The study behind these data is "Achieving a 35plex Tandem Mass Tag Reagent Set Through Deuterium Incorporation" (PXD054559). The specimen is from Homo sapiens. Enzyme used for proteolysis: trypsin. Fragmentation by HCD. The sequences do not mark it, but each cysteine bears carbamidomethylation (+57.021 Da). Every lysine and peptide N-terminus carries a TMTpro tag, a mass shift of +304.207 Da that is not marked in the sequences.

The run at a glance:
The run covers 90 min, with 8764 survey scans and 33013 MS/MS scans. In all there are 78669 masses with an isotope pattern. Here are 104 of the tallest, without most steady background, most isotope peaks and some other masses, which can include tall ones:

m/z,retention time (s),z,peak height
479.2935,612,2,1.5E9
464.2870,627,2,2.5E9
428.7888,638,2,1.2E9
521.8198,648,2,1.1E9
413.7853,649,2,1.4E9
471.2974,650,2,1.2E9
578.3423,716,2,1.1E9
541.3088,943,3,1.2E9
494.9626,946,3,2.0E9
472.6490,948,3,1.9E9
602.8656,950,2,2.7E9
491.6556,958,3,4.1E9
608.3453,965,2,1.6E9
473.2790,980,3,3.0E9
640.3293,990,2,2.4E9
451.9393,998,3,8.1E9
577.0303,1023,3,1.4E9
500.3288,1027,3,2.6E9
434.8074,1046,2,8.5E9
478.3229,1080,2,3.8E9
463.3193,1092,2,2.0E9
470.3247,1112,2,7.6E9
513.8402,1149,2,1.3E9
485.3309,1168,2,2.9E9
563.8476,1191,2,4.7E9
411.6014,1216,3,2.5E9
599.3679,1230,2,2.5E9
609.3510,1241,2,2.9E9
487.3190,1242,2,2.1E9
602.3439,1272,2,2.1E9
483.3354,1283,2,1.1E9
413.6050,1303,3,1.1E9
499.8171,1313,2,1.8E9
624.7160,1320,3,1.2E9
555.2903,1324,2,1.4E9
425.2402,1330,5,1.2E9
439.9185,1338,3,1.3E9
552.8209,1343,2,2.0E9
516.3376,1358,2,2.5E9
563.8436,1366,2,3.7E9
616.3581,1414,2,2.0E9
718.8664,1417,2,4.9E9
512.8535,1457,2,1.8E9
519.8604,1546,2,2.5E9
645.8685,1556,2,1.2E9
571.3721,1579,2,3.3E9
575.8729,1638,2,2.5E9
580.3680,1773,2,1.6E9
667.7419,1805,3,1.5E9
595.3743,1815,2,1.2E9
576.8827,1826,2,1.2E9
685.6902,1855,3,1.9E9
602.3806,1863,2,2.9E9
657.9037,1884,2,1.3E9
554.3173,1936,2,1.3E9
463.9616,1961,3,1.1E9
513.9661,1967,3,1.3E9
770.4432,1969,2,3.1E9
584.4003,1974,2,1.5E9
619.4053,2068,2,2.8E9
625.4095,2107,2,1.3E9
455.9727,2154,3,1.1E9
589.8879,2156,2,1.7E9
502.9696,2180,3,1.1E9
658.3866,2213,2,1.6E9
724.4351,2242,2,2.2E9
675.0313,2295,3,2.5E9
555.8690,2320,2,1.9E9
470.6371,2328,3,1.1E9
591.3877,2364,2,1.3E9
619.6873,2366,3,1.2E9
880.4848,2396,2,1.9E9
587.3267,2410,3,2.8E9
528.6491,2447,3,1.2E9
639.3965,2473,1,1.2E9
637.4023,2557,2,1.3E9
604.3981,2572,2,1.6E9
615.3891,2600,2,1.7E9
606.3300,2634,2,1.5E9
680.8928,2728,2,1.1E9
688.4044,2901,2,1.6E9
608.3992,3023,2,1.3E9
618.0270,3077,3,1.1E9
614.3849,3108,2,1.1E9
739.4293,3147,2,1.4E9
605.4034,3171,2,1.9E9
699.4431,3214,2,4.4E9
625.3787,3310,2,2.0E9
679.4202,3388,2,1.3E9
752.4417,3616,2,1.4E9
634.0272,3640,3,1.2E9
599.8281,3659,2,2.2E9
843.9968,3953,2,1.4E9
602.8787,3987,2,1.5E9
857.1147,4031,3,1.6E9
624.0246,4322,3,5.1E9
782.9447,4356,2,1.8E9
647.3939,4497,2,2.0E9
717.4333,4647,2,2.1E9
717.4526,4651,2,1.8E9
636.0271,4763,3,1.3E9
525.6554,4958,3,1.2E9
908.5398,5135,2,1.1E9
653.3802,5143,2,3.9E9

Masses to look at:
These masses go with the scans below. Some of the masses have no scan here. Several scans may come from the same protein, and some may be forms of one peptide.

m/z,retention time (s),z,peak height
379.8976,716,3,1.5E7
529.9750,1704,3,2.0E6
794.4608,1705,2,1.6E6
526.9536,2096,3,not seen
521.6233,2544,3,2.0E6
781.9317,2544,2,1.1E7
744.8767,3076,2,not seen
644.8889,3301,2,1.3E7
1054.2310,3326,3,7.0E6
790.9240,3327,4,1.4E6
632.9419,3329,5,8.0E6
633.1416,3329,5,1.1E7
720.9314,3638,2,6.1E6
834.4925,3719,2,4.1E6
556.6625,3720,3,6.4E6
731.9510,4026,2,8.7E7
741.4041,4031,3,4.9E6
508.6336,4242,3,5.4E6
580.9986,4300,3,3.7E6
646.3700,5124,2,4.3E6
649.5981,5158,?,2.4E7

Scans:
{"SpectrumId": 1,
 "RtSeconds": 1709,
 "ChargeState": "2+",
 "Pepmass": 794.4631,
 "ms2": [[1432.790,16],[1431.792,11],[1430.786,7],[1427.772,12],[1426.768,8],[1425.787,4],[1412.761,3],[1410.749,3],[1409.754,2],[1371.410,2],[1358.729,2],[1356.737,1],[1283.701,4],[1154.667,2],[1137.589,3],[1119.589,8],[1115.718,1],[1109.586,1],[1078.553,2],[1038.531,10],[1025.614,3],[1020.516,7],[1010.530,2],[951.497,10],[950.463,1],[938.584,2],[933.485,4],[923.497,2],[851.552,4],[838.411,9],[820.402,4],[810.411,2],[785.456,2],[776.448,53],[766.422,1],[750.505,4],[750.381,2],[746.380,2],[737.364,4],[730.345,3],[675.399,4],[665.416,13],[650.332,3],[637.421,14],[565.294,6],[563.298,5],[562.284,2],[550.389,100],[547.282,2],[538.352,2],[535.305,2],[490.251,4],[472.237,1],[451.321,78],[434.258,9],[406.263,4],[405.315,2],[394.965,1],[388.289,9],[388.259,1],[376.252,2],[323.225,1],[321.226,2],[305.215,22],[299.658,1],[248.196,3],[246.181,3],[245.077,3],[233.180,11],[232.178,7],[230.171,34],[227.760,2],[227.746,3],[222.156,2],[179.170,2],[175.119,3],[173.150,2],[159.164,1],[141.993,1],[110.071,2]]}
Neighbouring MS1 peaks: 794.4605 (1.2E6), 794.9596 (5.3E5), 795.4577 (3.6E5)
Top hit: EESSTLSVK
Match confidence: 0.99
Protein: F-box only protein 5 (FBXO5, Q9UKT4)
Peak assignments: y2 = 550.389, y1 = 451.321, intact tag = 305.215, y3 = 637.421, b6 = 951.497, b7 = 1038.531, b1 = 434.258, b5 = 838.411, b8-H2O = 1119.589, b7-H2O = 1020.516, b2 = 563.298, y4 = 750.505, y5 = 851.552, b5-H2O = 820.402, a1 = 406.263, b4 = 737.364, b6-H2O = 933.485, y7 = 1025.614, b8 = 1137.589, b3 = 650.332, a7 = 1010.530, a6 = 923.497, y8 = 1154.667, precursor-H2O++ = 785.456, y6 = 938.584, a2 = 535.305

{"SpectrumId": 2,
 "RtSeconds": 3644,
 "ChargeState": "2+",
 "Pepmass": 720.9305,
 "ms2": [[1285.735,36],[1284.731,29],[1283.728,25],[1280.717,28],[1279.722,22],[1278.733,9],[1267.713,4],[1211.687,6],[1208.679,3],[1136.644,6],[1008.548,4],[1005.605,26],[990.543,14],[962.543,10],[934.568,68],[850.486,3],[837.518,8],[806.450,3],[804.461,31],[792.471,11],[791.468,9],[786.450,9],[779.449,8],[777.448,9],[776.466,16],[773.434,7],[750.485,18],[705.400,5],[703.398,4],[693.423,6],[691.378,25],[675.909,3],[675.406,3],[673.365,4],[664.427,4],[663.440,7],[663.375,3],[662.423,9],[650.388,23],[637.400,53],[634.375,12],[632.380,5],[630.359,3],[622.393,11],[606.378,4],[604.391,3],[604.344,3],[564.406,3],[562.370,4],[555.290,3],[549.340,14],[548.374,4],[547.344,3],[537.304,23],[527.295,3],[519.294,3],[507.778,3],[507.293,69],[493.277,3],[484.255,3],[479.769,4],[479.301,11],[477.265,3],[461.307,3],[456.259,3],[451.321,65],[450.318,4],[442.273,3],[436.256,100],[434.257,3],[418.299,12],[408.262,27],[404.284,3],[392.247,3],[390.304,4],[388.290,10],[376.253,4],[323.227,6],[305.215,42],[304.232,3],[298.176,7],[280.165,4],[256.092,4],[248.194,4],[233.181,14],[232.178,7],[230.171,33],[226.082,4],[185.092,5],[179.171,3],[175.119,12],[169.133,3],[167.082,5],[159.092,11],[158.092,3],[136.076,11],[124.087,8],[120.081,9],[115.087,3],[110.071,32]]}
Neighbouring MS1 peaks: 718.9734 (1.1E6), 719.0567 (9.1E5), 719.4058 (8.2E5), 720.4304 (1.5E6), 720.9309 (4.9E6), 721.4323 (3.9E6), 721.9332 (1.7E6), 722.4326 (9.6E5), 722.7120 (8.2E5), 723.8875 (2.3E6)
Top hit: MAPSLWK
Match confidence: 0.99
Protein: ER membrane protein complex subunit 5 (MMGT1, Q8N4V1)
Peak assignments: b1 = 436.256, b2 = 507.293, y5 = 934.568, y1 = 451.321, y2 = 637.400, intact tag = 305.215, b5 = 804.461, a1 = 408.262, y6 = 1005.605, b4 = 691.378, y3 = 750.485, a5 = 776.466, b6 = 990.543, a2 = 479.301, immonium W = 159.092, a6 = 962.543, b5-H2O = 786.450, y4 = 837.518, internal-PSL = 298.176, internal-PS = 185.092, internal-PS-H2O = 167.082, b4-H2O = 673.365, internal-PSL-H2O = 280.165, internal-PSLW = 484.255, b3 = 604.344

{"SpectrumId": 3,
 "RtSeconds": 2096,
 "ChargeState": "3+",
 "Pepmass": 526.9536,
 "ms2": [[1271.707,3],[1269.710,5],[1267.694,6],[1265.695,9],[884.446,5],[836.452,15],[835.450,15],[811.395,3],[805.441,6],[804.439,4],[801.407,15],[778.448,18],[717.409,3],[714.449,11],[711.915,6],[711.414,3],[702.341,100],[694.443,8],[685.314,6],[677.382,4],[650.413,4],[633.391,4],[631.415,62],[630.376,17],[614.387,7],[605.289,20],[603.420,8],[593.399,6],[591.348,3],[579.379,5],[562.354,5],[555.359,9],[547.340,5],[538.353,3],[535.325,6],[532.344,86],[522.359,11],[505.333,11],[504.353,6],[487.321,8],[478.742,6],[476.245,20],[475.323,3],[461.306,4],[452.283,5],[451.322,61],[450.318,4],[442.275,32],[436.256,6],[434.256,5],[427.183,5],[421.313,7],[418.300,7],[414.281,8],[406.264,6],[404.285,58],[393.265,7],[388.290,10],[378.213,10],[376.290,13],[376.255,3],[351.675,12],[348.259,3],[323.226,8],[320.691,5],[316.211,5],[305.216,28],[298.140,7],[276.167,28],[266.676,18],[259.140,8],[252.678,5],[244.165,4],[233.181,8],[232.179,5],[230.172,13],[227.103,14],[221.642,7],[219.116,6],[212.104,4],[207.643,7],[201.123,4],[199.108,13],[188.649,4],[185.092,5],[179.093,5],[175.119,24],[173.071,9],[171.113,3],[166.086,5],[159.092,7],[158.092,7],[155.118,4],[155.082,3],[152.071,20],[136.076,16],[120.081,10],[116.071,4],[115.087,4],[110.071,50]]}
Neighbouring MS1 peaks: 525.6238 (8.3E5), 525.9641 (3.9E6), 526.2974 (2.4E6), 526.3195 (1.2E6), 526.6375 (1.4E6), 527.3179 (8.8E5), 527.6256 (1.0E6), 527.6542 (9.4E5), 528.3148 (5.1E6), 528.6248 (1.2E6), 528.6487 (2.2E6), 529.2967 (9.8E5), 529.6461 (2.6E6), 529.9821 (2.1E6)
Top hit: VQVM[Oxidation]VPEAETR
Match confidence: 0.99
Protein: BOS complex subunit NOMO1 (NOMO1, Q15155) (or a close relative)
Peak assignments: y6 = 702.341, b2 = 532.344, b3 = 631.415, b1 = 404.285, y2 = 276.167, intact tag = 305.216, y1 = 175.119, y4 = 476.245, y5 = 605.289, b4 = 778.448, y7 = 801.407, internal-PE = 227.103, internal-PE-CO = 199.108, a1 = 376.290, y6++ = 351.675, b4-CH4SO = 714.449, y2-NH3 = 259.140, a3 = 603.420, y1-NH3 = 158.092, internal-PEA = 298.140, b3-NH3 = 614.387, a2 = 504.353, y6-NH3 = 685.314, internal-PEAE = 427.183, y8-CH4SO = 884.446

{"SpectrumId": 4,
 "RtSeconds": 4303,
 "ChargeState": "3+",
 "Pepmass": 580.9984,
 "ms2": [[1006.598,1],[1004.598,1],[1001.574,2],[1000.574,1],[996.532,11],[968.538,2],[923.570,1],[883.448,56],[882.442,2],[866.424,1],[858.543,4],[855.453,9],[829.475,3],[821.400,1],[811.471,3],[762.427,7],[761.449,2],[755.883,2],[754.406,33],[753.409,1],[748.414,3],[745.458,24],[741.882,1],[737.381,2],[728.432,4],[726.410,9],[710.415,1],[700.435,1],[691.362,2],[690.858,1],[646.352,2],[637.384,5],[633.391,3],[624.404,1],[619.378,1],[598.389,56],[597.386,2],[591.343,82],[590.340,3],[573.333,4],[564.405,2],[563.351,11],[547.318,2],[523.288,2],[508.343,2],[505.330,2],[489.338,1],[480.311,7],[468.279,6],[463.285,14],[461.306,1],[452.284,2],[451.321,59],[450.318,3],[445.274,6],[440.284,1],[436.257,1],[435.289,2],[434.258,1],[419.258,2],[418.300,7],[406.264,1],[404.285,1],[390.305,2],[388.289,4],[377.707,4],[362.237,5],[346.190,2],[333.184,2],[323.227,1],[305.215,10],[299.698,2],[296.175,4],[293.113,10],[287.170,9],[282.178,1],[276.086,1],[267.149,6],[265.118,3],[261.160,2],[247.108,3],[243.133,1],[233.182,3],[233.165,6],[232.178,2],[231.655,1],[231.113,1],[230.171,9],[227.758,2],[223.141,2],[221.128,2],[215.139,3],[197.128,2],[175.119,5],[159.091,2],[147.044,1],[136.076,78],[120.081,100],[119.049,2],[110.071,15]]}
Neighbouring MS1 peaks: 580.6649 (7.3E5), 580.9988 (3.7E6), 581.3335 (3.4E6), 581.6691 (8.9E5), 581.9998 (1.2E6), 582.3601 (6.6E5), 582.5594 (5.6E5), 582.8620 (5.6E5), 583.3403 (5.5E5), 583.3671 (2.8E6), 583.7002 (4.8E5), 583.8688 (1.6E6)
Top hit: GTQYELFFK
Match confidence: 0.99
Protein: Chondroitin sulfate N-acetylgalactosaminyltransferase 2 (CSGALNACT2, Q8N6G5)
Peak assignments: immonium F = 120.081, b3 = 591.343, immonium Y = 136.076, y1 = 451.321, b5 = 883.448, y2 = 598.389, b4 = 754.406, y3 = 745.458, b2 = 463.285, b6 = 996.532, a3 = 563.351, intact tag = 305.215, internal-YE = 293.113, a4 = 726.410, a5 = 855.453, b2-H2O = 445.274, internal-LF-CO = 233.165, b1 = 362.237, y4 = 858.543, b3-H2O = 573.333, y3-NH3 = 728.432, internal-YE-CO = 265.118, internal-EL-CO = 215.139, internal-LF = 261.160, a2 = 435.289, a6 = 968.538, y2++ = 299.698, b4-NH3 = 737.381, b5-NH3 = 866.424, internal-EL = 243.133

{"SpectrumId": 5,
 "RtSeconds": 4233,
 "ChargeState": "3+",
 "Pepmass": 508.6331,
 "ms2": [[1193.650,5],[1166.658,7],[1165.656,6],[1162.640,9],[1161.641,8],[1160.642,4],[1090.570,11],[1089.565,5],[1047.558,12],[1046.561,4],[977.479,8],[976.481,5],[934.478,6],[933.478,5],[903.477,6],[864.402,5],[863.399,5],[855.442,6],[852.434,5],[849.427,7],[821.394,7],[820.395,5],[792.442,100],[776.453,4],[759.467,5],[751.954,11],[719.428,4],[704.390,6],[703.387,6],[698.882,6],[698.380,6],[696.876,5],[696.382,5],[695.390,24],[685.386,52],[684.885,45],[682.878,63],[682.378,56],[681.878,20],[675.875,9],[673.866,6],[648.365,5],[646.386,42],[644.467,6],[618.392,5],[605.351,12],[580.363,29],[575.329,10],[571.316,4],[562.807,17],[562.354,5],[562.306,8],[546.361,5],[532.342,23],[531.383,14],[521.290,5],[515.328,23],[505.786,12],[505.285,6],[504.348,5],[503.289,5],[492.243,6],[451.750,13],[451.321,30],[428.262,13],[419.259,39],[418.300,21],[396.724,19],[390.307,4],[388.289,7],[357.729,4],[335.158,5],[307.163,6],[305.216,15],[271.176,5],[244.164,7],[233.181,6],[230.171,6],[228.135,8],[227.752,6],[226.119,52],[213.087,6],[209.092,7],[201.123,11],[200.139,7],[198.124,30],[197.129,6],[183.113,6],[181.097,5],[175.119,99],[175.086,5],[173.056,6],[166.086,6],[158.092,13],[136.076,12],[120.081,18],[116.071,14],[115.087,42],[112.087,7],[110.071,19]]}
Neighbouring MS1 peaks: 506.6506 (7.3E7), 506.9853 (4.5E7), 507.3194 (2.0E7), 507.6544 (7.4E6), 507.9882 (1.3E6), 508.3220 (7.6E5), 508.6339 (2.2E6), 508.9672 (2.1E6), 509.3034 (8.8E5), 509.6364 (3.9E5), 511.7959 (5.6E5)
Top hit: unassigned

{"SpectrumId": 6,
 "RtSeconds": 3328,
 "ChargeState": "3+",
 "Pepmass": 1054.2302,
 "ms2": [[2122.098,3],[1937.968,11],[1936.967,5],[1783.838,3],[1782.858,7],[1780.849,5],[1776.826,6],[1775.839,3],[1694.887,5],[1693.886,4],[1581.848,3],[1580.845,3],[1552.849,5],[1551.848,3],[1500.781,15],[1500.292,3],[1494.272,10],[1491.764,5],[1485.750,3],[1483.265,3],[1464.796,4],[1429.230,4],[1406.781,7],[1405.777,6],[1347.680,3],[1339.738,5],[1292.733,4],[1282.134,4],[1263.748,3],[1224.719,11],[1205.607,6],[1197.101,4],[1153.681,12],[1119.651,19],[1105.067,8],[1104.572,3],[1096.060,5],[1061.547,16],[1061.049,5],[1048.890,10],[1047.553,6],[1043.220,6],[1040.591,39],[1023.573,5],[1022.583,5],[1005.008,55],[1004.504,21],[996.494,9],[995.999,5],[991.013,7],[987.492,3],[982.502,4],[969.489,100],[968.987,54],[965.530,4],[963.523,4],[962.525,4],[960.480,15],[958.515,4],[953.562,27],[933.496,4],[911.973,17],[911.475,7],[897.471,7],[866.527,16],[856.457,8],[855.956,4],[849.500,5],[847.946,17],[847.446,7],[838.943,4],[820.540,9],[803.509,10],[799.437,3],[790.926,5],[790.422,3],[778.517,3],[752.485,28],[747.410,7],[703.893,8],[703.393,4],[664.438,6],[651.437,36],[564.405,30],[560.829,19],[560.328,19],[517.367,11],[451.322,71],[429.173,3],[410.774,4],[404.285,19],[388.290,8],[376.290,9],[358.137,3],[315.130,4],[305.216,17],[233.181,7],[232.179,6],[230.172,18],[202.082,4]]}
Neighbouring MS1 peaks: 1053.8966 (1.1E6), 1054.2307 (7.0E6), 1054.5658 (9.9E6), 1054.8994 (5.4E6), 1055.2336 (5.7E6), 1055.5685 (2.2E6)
Top hit: VLFRPSDTANSSNQDALSSNTSLK
Match confidence: 0.99
Protein: ER membrane protein complex subunit 5 (MMGT1, Q8N4V1)
Peak assignments: b15++ isotope = 969.489, y1 = 451.322, b15++ = 968.987, y7 = 1040.591, y3 = 651.437, y2 = 564.405, y4 = 752.485, y6 = 953.562, b16++ = 1004.504, b1 = 404.285, b7++ isotope = 560.829, b7 = 1119.651, b7++ = 560.328, intact tag = 305.216, y5 = 866.527, b15-NH3++ = 960.480, y8 = 1153.681, b15 isotope = 1937.968, y9 = 1224.719, b2 = 517.367, b4-NH3 = 803.509, b16-NH3++ isotope = 996.494, a1 = 376.290, b4 = 820.540, b18++ isotope = 1105.067, b14++ = 911.475, b13++ = 847.446, b10 isotope = 1406.781, b3 = 664.438, b10 = 1405.777, b12++ isotope = 790.926, b16-NH3++ = 995.999, b13 isotope = 1694.887, b18-NH3++ = 1096.060, b17++ = 1061.049, y10 = 1339.738, y5-NH3 = 849.500, b15 = 1936.967, y7-NH3 = 1023.573, y7-H2O = 1022.583, internal-NS = 202.082, b10++ = 703.393, b13 = 1693.886, internal-QDA = 315.130, b4++ = 410.774, y12 = 1581.848, b18++ = 1104.572, precursor++ = 1580.845, internal-NQD = 358.137, b12++ = 790.422, internal-NQDA = 429.173

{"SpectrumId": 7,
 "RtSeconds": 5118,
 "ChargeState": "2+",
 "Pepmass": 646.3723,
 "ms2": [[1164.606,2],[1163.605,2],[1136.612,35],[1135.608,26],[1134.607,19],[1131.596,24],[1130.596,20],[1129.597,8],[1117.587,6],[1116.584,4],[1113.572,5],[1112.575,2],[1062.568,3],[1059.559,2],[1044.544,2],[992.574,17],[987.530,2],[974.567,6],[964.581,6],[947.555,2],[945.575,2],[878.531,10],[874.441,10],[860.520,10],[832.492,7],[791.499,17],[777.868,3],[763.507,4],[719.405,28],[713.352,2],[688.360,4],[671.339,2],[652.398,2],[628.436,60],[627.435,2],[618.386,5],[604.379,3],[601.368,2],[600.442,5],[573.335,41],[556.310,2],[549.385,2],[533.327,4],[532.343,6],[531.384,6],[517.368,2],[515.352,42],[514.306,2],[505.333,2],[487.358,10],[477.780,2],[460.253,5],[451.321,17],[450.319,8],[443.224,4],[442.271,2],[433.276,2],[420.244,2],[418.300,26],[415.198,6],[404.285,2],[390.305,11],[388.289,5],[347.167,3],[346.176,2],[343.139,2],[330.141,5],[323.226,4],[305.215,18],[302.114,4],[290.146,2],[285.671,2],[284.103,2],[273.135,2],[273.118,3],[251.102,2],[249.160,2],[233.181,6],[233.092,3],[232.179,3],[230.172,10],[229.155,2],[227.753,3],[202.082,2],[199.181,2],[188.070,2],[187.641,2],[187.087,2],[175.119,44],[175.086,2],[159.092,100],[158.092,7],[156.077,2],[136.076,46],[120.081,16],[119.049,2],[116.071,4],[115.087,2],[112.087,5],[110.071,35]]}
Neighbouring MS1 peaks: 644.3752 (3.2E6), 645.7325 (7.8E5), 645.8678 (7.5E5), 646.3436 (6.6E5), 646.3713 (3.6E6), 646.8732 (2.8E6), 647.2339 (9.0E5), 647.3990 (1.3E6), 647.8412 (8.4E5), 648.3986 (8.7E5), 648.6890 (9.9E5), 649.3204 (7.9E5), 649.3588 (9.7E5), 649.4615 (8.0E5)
Top hit: IWDILGDR
Match confidence: 0.99
Protein: Periodic tryptophan protein 1 homolog (PWP1, Q13610)
Peak assignments: immonium W = 159.092, y1 = 175.119, y5 = 573.335, b3 = 719.405, b1 = 418.300, intact tag = 305.215, a1 = 390.305, y7 = 874.441, b4 = 832.492, y1-NH3 = 158.092, internal-WDI = 415.198, y3-NH3 = 330.141, y4 = 460.253, immonium R-NH3 = 112.087, y4-NH3 = 443.224, y6 = 688.360, b2 = 604.379, y2-NH3 = 273.118, y3 = 347.167, y5-NH3 = 556.310, y6-NH3 = 671.339, b5 = 945.575, y2 = 290.146

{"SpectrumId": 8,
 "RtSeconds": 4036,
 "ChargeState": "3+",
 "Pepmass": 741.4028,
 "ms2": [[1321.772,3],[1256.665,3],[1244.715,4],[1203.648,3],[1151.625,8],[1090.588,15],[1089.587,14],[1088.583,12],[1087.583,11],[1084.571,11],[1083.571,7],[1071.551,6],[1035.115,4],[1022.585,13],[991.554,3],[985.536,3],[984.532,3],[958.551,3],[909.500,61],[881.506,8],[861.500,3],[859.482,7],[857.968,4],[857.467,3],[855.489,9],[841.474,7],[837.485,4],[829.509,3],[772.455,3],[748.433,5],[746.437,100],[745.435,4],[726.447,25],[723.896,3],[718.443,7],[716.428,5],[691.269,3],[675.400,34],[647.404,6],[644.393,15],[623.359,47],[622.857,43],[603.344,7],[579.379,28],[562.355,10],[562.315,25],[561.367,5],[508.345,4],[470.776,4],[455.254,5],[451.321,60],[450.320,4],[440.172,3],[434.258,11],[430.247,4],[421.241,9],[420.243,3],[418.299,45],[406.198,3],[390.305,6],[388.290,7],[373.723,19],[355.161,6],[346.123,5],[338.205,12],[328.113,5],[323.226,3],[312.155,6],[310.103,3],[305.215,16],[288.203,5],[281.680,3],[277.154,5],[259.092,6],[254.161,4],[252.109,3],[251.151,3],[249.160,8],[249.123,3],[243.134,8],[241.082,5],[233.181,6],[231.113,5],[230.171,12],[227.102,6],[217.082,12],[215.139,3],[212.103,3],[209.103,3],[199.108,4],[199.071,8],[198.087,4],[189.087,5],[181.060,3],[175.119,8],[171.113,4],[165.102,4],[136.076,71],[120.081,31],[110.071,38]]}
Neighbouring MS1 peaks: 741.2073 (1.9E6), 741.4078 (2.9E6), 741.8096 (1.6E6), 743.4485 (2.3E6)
Top hit: EQLAYLESEEFQK
Match confidence: 0.99
Protein: Protein MCM10 homolog (MCM10, Q7L590)
Peak assignments: b4 = 746.437, immonium Y = 136.076, b5 = 909.500, y1 = 451.321, b3 = 675.400, immonium F = 120.081, y2 = 579.379, b2 = 562.315, y3 = 726.447, intact tag = 305.215, b6 = 1022.585, internal-ES = 217.082, b1 = 434.258, y2-NH3 = 562.355, y4 = 855.489, internal-LE = 243.134, internal-ES-H2O = 199.071, internal-YL-CO = 249.160, a5 = 881.506, b7 = 1151.625, a4 = 718.443, a3 = 647.404, internal-EE = 259.092, internal-ESE = 346.123, y2-H2O = 561.367, internal-ES-CO = 189.087, internal-ESE-H2O = 328.113, internal-YL = 277.154, internal-EE-H2O = 241.082, y4-H2O = 837.485, y2-NH3++ = 281.680, y5 isotope = 985.536, y5 = 984.532, internal-YLE = 406.198, internal-LE-CO = 215.139

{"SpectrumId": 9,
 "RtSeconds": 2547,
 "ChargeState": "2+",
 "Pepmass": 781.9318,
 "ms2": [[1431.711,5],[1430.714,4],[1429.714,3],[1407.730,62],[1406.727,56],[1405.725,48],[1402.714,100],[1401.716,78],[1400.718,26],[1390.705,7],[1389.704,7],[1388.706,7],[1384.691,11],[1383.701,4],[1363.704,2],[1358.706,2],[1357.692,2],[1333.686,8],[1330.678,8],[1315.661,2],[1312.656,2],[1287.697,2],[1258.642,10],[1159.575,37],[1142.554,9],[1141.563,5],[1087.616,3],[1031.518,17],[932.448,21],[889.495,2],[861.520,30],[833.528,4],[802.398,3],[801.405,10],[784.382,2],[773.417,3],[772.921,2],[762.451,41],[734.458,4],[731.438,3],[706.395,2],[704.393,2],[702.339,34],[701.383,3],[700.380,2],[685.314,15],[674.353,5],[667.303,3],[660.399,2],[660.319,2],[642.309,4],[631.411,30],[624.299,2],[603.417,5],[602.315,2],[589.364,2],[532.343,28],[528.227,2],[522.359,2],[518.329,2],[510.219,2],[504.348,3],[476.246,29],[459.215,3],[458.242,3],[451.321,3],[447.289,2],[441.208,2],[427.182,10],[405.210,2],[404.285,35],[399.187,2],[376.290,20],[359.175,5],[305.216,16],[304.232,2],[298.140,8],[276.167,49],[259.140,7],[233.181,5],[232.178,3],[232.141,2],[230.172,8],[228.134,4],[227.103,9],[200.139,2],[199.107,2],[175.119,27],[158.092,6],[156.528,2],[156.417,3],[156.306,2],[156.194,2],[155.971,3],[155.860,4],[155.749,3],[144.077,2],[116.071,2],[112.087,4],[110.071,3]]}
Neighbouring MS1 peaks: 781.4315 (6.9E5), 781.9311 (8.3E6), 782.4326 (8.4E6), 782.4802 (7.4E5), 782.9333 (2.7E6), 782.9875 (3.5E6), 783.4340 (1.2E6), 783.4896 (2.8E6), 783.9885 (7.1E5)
Relative to scan 3, this peptide measures about 15.99 Da lighter. Recurring here: scan 3's b1, b2, b3, y1, y2, y4, y6 and y7. Shifted by that mass: scan 3's b4 to 762.451.
Top hit: VQVMVPEAETR
Match confidence: 0.99
Protein: BOS complex subunit NOMO1 (NOMO1, Q15155) (or a close relative)
Peak assignments: y2 = 276.167, b4 = 762.451, y10 = 1159.575, b1 = 404.285, y6 = 702.339, b3 = 631.411, b5 = 861.520, y4 = 476.246, b2 = 532.343, y1 = 175.119, y8 = 932.448, a1 = 376.290, y9 = 1031.518, intact tag = 305.216, y6-NH3 = 685.314, internal-PEAE = 427.182, y7 = 801.405, internal-PE = 227.103, y10-NH3 = 1142.554, internal-PEA = 298.140, y2-NH3 = 259.140, y1-NH3 = 158.092, internal-QVM = 359.175, a3 = 603.417, y10-H2O = 1141.563, internal-QV = 228.134, a5 = 833.528, a4 = 734.458, immonium R-NH3 = 112.087, b7 = 1087.616, internal-QVMV = 458.242, y4-NH3 = 459.215, a2 = 504.348, precursor-NH3++ = 773.417, internal-PE-CO = 199.107, internal-PEAET = 528.227, b9 = 1287.697, y7-NH3 = 784.382, y3 = 405.210, internal-QV-CO = 200.139, precursor-H2O++ = 772.921

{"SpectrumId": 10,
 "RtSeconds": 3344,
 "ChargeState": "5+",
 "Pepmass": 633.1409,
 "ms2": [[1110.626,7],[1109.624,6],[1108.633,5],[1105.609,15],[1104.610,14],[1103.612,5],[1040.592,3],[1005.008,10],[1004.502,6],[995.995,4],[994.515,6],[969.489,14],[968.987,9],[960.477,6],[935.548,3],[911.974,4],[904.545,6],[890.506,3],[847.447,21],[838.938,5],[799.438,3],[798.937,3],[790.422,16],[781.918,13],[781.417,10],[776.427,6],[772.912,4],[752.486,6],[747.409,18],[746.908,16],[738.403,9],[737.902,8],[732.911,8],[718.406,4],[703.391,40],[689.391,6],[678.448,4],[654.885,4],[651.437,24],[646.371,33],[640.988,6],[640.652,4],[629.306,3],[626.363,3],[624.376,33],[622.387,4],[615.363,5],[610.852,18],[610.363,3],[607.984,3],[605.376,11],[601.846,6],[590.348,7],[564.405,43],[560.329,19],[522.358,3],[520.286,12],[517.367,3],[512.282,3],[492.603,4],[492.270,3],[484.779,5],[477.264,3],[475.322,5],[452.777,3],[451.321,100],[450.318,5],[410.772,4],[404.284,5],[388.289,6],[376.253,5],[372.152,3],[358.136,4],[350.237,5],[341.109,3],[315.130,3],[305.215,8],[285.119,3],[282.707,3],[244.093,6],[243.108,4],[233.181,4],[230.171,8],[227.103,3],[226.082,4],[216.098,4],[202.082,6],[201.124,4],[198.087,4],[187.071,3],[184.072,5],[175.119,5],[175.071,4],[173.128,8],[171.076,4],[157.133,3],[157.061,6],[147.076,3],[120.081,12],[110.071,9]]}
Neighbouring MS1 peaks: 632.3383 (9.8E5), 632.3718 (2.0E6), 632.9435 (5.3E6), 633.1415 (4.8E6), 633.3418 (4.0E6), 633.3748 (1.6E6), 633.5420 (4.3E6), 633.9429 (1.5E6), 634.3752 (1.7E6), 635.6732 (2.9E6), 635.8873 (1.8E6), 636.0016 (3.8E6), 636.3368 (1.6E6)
Top hit: VLFRPSDTANSSNQDALSSNTSLK isolated at M+1
Match confidence: 0.90
Protein: ER membrane protein complex subunit 5 (MMGT1, Q8N4V1)
Peak assignments: y1 = 451.321, y2 = 564.405, b10++ = 703.391, b9++ = 646.371, y3 = 651.437, b13++ = 847.447, b7++ = 560.329, b8++ = 610.852, b11++ isotope = 747.409, b12++ = 790.422, b11++ = 746.908, b15++ isotope = 969.489, b12-NH3++ = 781.918, immonium F = 120.081, b12-H2O++ = 781.417, b16++ isotope = 1005.008, b11-NH3++ = 738.403, b15++ = 968.987, internal-LS-CO = 173.128, b11-H2O++ = 737.902, intact tag = 305.215, b16++ = 1004.502, b8-H2O++ = 601.846, y4 = 752.486, internal-NS = 202.082, b15-NH3++ = 960.477, internal-SS-H2O = 157.061, internal-QD = 244.093, b1 = 404.284, b13-NH3++ = 838.938, internal-NS-H2O = 184.072, b16-NH3++ = 995.995, internal-NT-H2O = 198.087, internal-NT = 216.098, b4++ = 410.772, internal-NQD = 358.136, internal-NQ = 243.108, internal-SS = 175.071, internal-LS = 201.124, internal-DA = 187.071, b2 = 517.367, y7-NH3++ = 512.282, y7 = 1040.592, y6-H2O = 935.548, y2++ = 282.707, internal-QDA = 315.130, internal-SS-CO = 147.076

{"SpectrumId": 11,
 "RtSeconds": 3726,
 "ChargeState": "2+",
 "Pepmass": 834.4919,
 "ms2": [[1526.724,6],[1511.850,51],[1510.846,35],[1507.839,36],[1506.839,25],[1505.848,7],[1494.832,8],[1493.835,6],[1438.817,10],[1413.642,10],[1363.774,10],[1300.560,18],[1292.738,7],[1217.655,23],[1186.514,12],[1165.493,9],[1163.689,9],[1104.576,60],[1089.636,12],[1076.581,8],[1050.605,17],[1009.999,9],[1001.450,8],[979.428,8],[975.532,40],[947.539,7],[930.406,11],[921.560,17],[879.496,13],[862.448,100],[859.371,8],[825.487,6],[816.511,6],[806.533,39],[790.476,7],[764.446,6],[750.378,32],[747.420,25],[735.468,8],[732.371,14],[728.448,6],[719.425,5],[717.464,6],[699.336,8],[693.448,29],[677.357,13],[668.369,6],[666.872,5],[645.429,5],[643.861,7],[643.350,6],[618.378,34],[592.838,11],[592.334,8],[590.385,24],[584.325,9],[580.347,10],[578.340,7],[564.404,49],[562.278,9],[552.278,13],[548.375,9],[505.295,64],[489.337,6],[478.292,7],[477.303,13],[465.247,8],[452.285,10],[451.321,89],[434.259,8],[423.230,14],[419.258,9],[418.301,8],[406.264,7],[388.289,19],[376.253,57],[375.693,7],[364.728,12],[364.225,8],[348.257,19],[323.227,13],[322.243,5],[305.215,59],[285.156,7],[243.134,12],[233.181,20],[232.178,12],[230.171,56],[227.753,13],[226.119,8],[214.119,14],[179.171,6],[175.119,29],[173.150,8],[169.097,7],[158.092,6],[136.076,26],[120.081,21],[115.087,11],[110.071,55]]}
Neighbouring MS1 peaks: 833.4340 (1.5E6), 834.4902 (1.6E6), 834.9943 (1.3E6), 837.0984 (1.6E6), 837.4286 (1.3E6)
Top hit: AEIEDLELK
Match confidence: 0.99
Protein: Transcription factor E2F5 (E2F5, Q15329)
Peak assignments: b5 = 862.448, y1 = 451.321, b2 = 505.295, b7 = 1104.576, intact tag = 305.215, b1 = 376.253, y2 = 564.404, b6 = 975.532, y4 = 806.533, b3 = 618.378, y3 = 693.448, b4 = 747.420, a3 = 590.385, b8 = 1217.655, a1 = 348.257, y5 = 921.560, y6 = 1050.605, a2 = 477.303, internal-EI = 243.134, y7 = 1163.689, a7 = 1076.581, a6 = 947.539, y8 = 1292.738, precursor-H2O++ = 825.487, a4 = 719.425

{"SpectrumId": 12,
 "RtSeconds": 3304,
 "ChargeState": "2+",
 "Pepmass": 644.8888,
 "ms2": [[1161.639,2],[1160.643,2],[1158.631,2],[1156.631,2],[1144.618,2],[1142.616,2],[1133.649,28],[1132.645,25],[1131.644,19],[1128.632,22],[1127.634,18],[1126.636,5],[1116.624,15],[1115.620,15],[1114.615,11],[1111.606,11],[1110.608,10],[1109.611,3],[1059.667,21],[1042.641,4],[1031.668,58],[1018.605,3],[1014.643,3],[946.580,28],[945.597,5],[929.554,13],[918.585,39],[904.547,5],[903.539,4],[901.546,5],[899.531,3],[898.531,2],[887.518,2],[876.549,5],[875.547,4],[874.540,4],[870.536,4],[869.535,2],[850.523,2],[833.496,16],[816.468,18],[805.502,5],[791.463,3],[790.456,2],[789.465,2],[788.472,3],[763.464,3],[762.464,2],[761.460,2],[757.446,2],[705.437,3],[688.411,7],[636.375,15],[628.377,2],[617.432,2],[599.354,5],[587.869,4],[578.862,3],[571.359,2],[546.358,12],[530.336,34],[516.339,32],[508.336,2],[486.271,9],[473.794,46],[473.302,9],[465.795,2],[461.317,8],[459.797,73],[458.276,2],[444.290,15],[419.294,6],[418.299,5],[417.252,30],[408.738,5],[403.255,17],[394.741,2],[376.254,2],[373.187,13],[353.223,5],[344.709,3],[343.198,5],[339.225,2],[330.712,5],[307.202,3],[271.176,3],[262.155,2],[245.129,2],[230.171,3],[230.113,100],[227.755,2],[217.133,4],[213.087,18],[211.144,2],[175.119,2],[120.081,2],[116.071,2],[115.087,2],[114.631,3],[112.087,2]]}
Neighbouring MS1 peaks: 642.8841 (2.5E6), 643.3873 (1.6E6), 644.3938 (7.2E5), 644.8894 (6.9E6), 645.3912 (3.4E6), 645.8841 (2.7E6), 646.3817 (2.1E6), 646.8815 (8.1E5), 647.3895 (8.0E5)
Top hit: RPFQLLPN
Match confidence: 0.95
Protein: Isoform 3 of Arf-GAP with GTPase, ANK repeat and PH domain-containing protein 3 (AGAP3, Q96P47-3)
Peak assignments: y2 = 230.113, a6 = 1031.668, b5++ = 473.794, a5 = 918.585, b6++ = 530.336, b4++ = 417.252, b5 = 946.580, b6 = 1059.667, y2-NH3 = 213.087, b4-NH3 = 816.468, b4 = 833.496, precursor-NH3++ = 636.375, internal-PFQ = 373.187, b5-NH3 = 929.554, internal-PFQL = 486.271, b1 = 461.317, b3-NH3 = 688.411, b4-NH3++ = 408.738, y3 = 343.198, a4 = 805.502, internal-PFQLL = 599.354, b6-NH3 = 1042.641, b7++ = 578.862, b3 = 705.437, immonium R-NH3 = 112.087, immonium F = 120.081

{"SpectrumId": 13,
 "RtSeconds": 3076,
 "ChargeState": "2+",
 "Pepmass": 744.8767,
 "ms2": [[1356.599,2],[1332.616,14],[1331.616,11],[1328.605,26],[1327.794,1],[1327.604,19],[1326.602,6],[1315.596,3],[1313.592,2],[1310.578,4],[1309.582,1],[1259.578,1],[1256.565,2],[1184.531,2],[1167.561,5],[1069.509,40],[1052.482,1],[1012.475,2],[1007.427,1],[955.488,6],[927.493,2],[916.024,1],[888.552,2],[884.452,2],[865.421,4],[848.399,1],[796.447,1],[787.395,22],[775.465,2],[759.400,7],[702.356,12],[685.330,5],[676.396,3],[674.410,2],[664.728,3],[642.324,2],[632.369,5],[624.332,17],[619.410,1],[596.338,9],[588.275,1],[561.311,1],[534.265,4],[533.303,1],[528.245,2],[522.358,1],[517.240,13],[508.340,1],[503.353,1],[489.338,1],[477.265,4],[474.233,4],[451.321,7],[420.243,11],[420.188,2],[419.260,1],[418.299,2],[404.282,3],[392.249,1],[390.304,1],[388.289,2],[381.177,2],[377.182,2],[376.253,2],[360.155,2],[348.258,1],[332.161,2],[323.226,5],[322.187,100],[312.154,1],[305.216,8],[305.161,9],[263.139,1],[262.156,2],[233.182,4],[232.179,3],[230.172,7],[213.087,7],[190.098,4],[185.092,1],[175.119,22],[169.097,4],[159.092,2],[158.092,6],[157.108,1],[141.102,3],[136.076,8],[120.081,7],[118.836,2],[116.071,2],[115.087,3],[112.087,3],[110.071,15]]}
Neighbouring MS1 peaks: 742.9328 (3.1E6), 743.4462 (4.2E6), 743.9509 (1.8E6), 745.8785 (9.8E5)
Top hit: DGFYPAPDFR
Match confidence: 0.99
Protein: Ribosomal protein S6 kinase beta-1 (RPS6KB1, P23443)
Peak assignments: y2 = 322.187, y9 = 1069.509, b4 = 787.395, y1 = 175.119, b3 = 624.332, y4-NH3 = 517.240, y6 = 702.356, b1 = 420.243, a3 = 596.338, y2-NH3 = 305.161, intact tag = 305.216, immonium Y = 136.076, immonium F = 120.081, internal-PD = 213.087, a4 = 759.400, y1-NH3 = 158.092, b6 = 955.488, y6-NH3 = 685.330, b8 = 1167.561, b2 = 477.265, y4 = 534.265, y7 = 865.421, internal-PA = 169.097, immonium R-NH3 = 112.087, internal-PA-CO = 141.102, internal-PDF = 360.155, internal-PAPD = 381.177, a6 = 927.493, y3-NH3 = 420.188, internal-YPA = 332.161, internal-PAPDF = 528.245, b5 = 884.452, y8 = 1012.475, internal-PD-CO = 185.092, y1-H2O = 157.108, a1 = 392.249, y7-NH3 = 848.399, y5-NH3 = 588.275, y9-NH3 = 1052.482

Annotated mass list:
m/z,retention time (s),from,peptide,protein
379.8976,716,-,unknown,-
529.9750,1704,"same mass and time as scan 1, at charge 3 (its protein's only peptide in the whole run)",EESSTLSVK,FBXO5 (rests on one peptide)
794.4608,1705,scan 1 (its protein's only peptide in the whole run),EESSTLSVK,FBXO5 (rests on one peptide)
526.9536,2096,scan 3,VQVM[Oxidation]VPEAETR,NOMO1 (or a close relative)
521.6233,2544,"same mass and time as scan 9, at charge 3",VQVMVPEAETR,NOMO1 (or a close relative)
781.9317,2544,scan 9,VQVMVPEAETR,NOMO1 (or a close relative)
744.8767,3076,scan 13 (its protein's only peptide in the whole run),DGFYPAPDFR,RPS6KB1 (rests on one peptide)
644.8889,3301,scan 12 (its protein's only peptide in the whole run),RPFQLLPN,AGAP3 (rests on one peptide)
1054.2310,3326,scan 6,VLFRPSDTANSSNQDALSSNTSLK,MMGT1
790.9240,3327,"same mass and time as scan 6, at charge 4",VLFRPSDTANSSNQDALSSNTSLK,MMGT1
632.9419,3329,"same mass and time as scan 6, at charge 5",VLFRPSDTANSSNQDALSSNTSLK,MMGT1
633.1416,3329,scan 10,VLFRPSDTANSSNQDALSSNTSLK isolated at M+1,MMGT1
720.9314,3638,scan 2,MAPSLWK,MMGT1
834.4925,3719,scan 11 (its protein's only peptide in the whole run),AEIEDLELK,E2F5 (rests on one peptide)
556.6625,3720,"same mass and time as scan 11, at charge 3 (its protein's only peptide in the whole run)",AEIEDLELK,E2F5 (rests on one peptide)
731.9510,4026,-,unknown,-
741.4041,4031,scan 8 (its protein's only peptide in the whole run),EQLAYLESEEFQK,MCM10 (rests on one peptide)
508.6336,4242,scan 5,unknown,-
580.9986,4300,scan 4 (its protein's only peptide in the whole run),GTQYELFFK,CSGALNACT2 (rests on one peptide)
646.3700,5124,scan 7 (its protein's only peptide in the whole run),IWDILGDR,PWP1 (rests on one peptide)
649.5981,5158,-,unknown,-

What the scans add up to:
- Scans 2, 6 and 10: 2 peptides of ER membrane protein complex subunit 5 (MMGT1, Q8N4V1). These scans cover residues 1-7 and 99-122 of its 131 residues.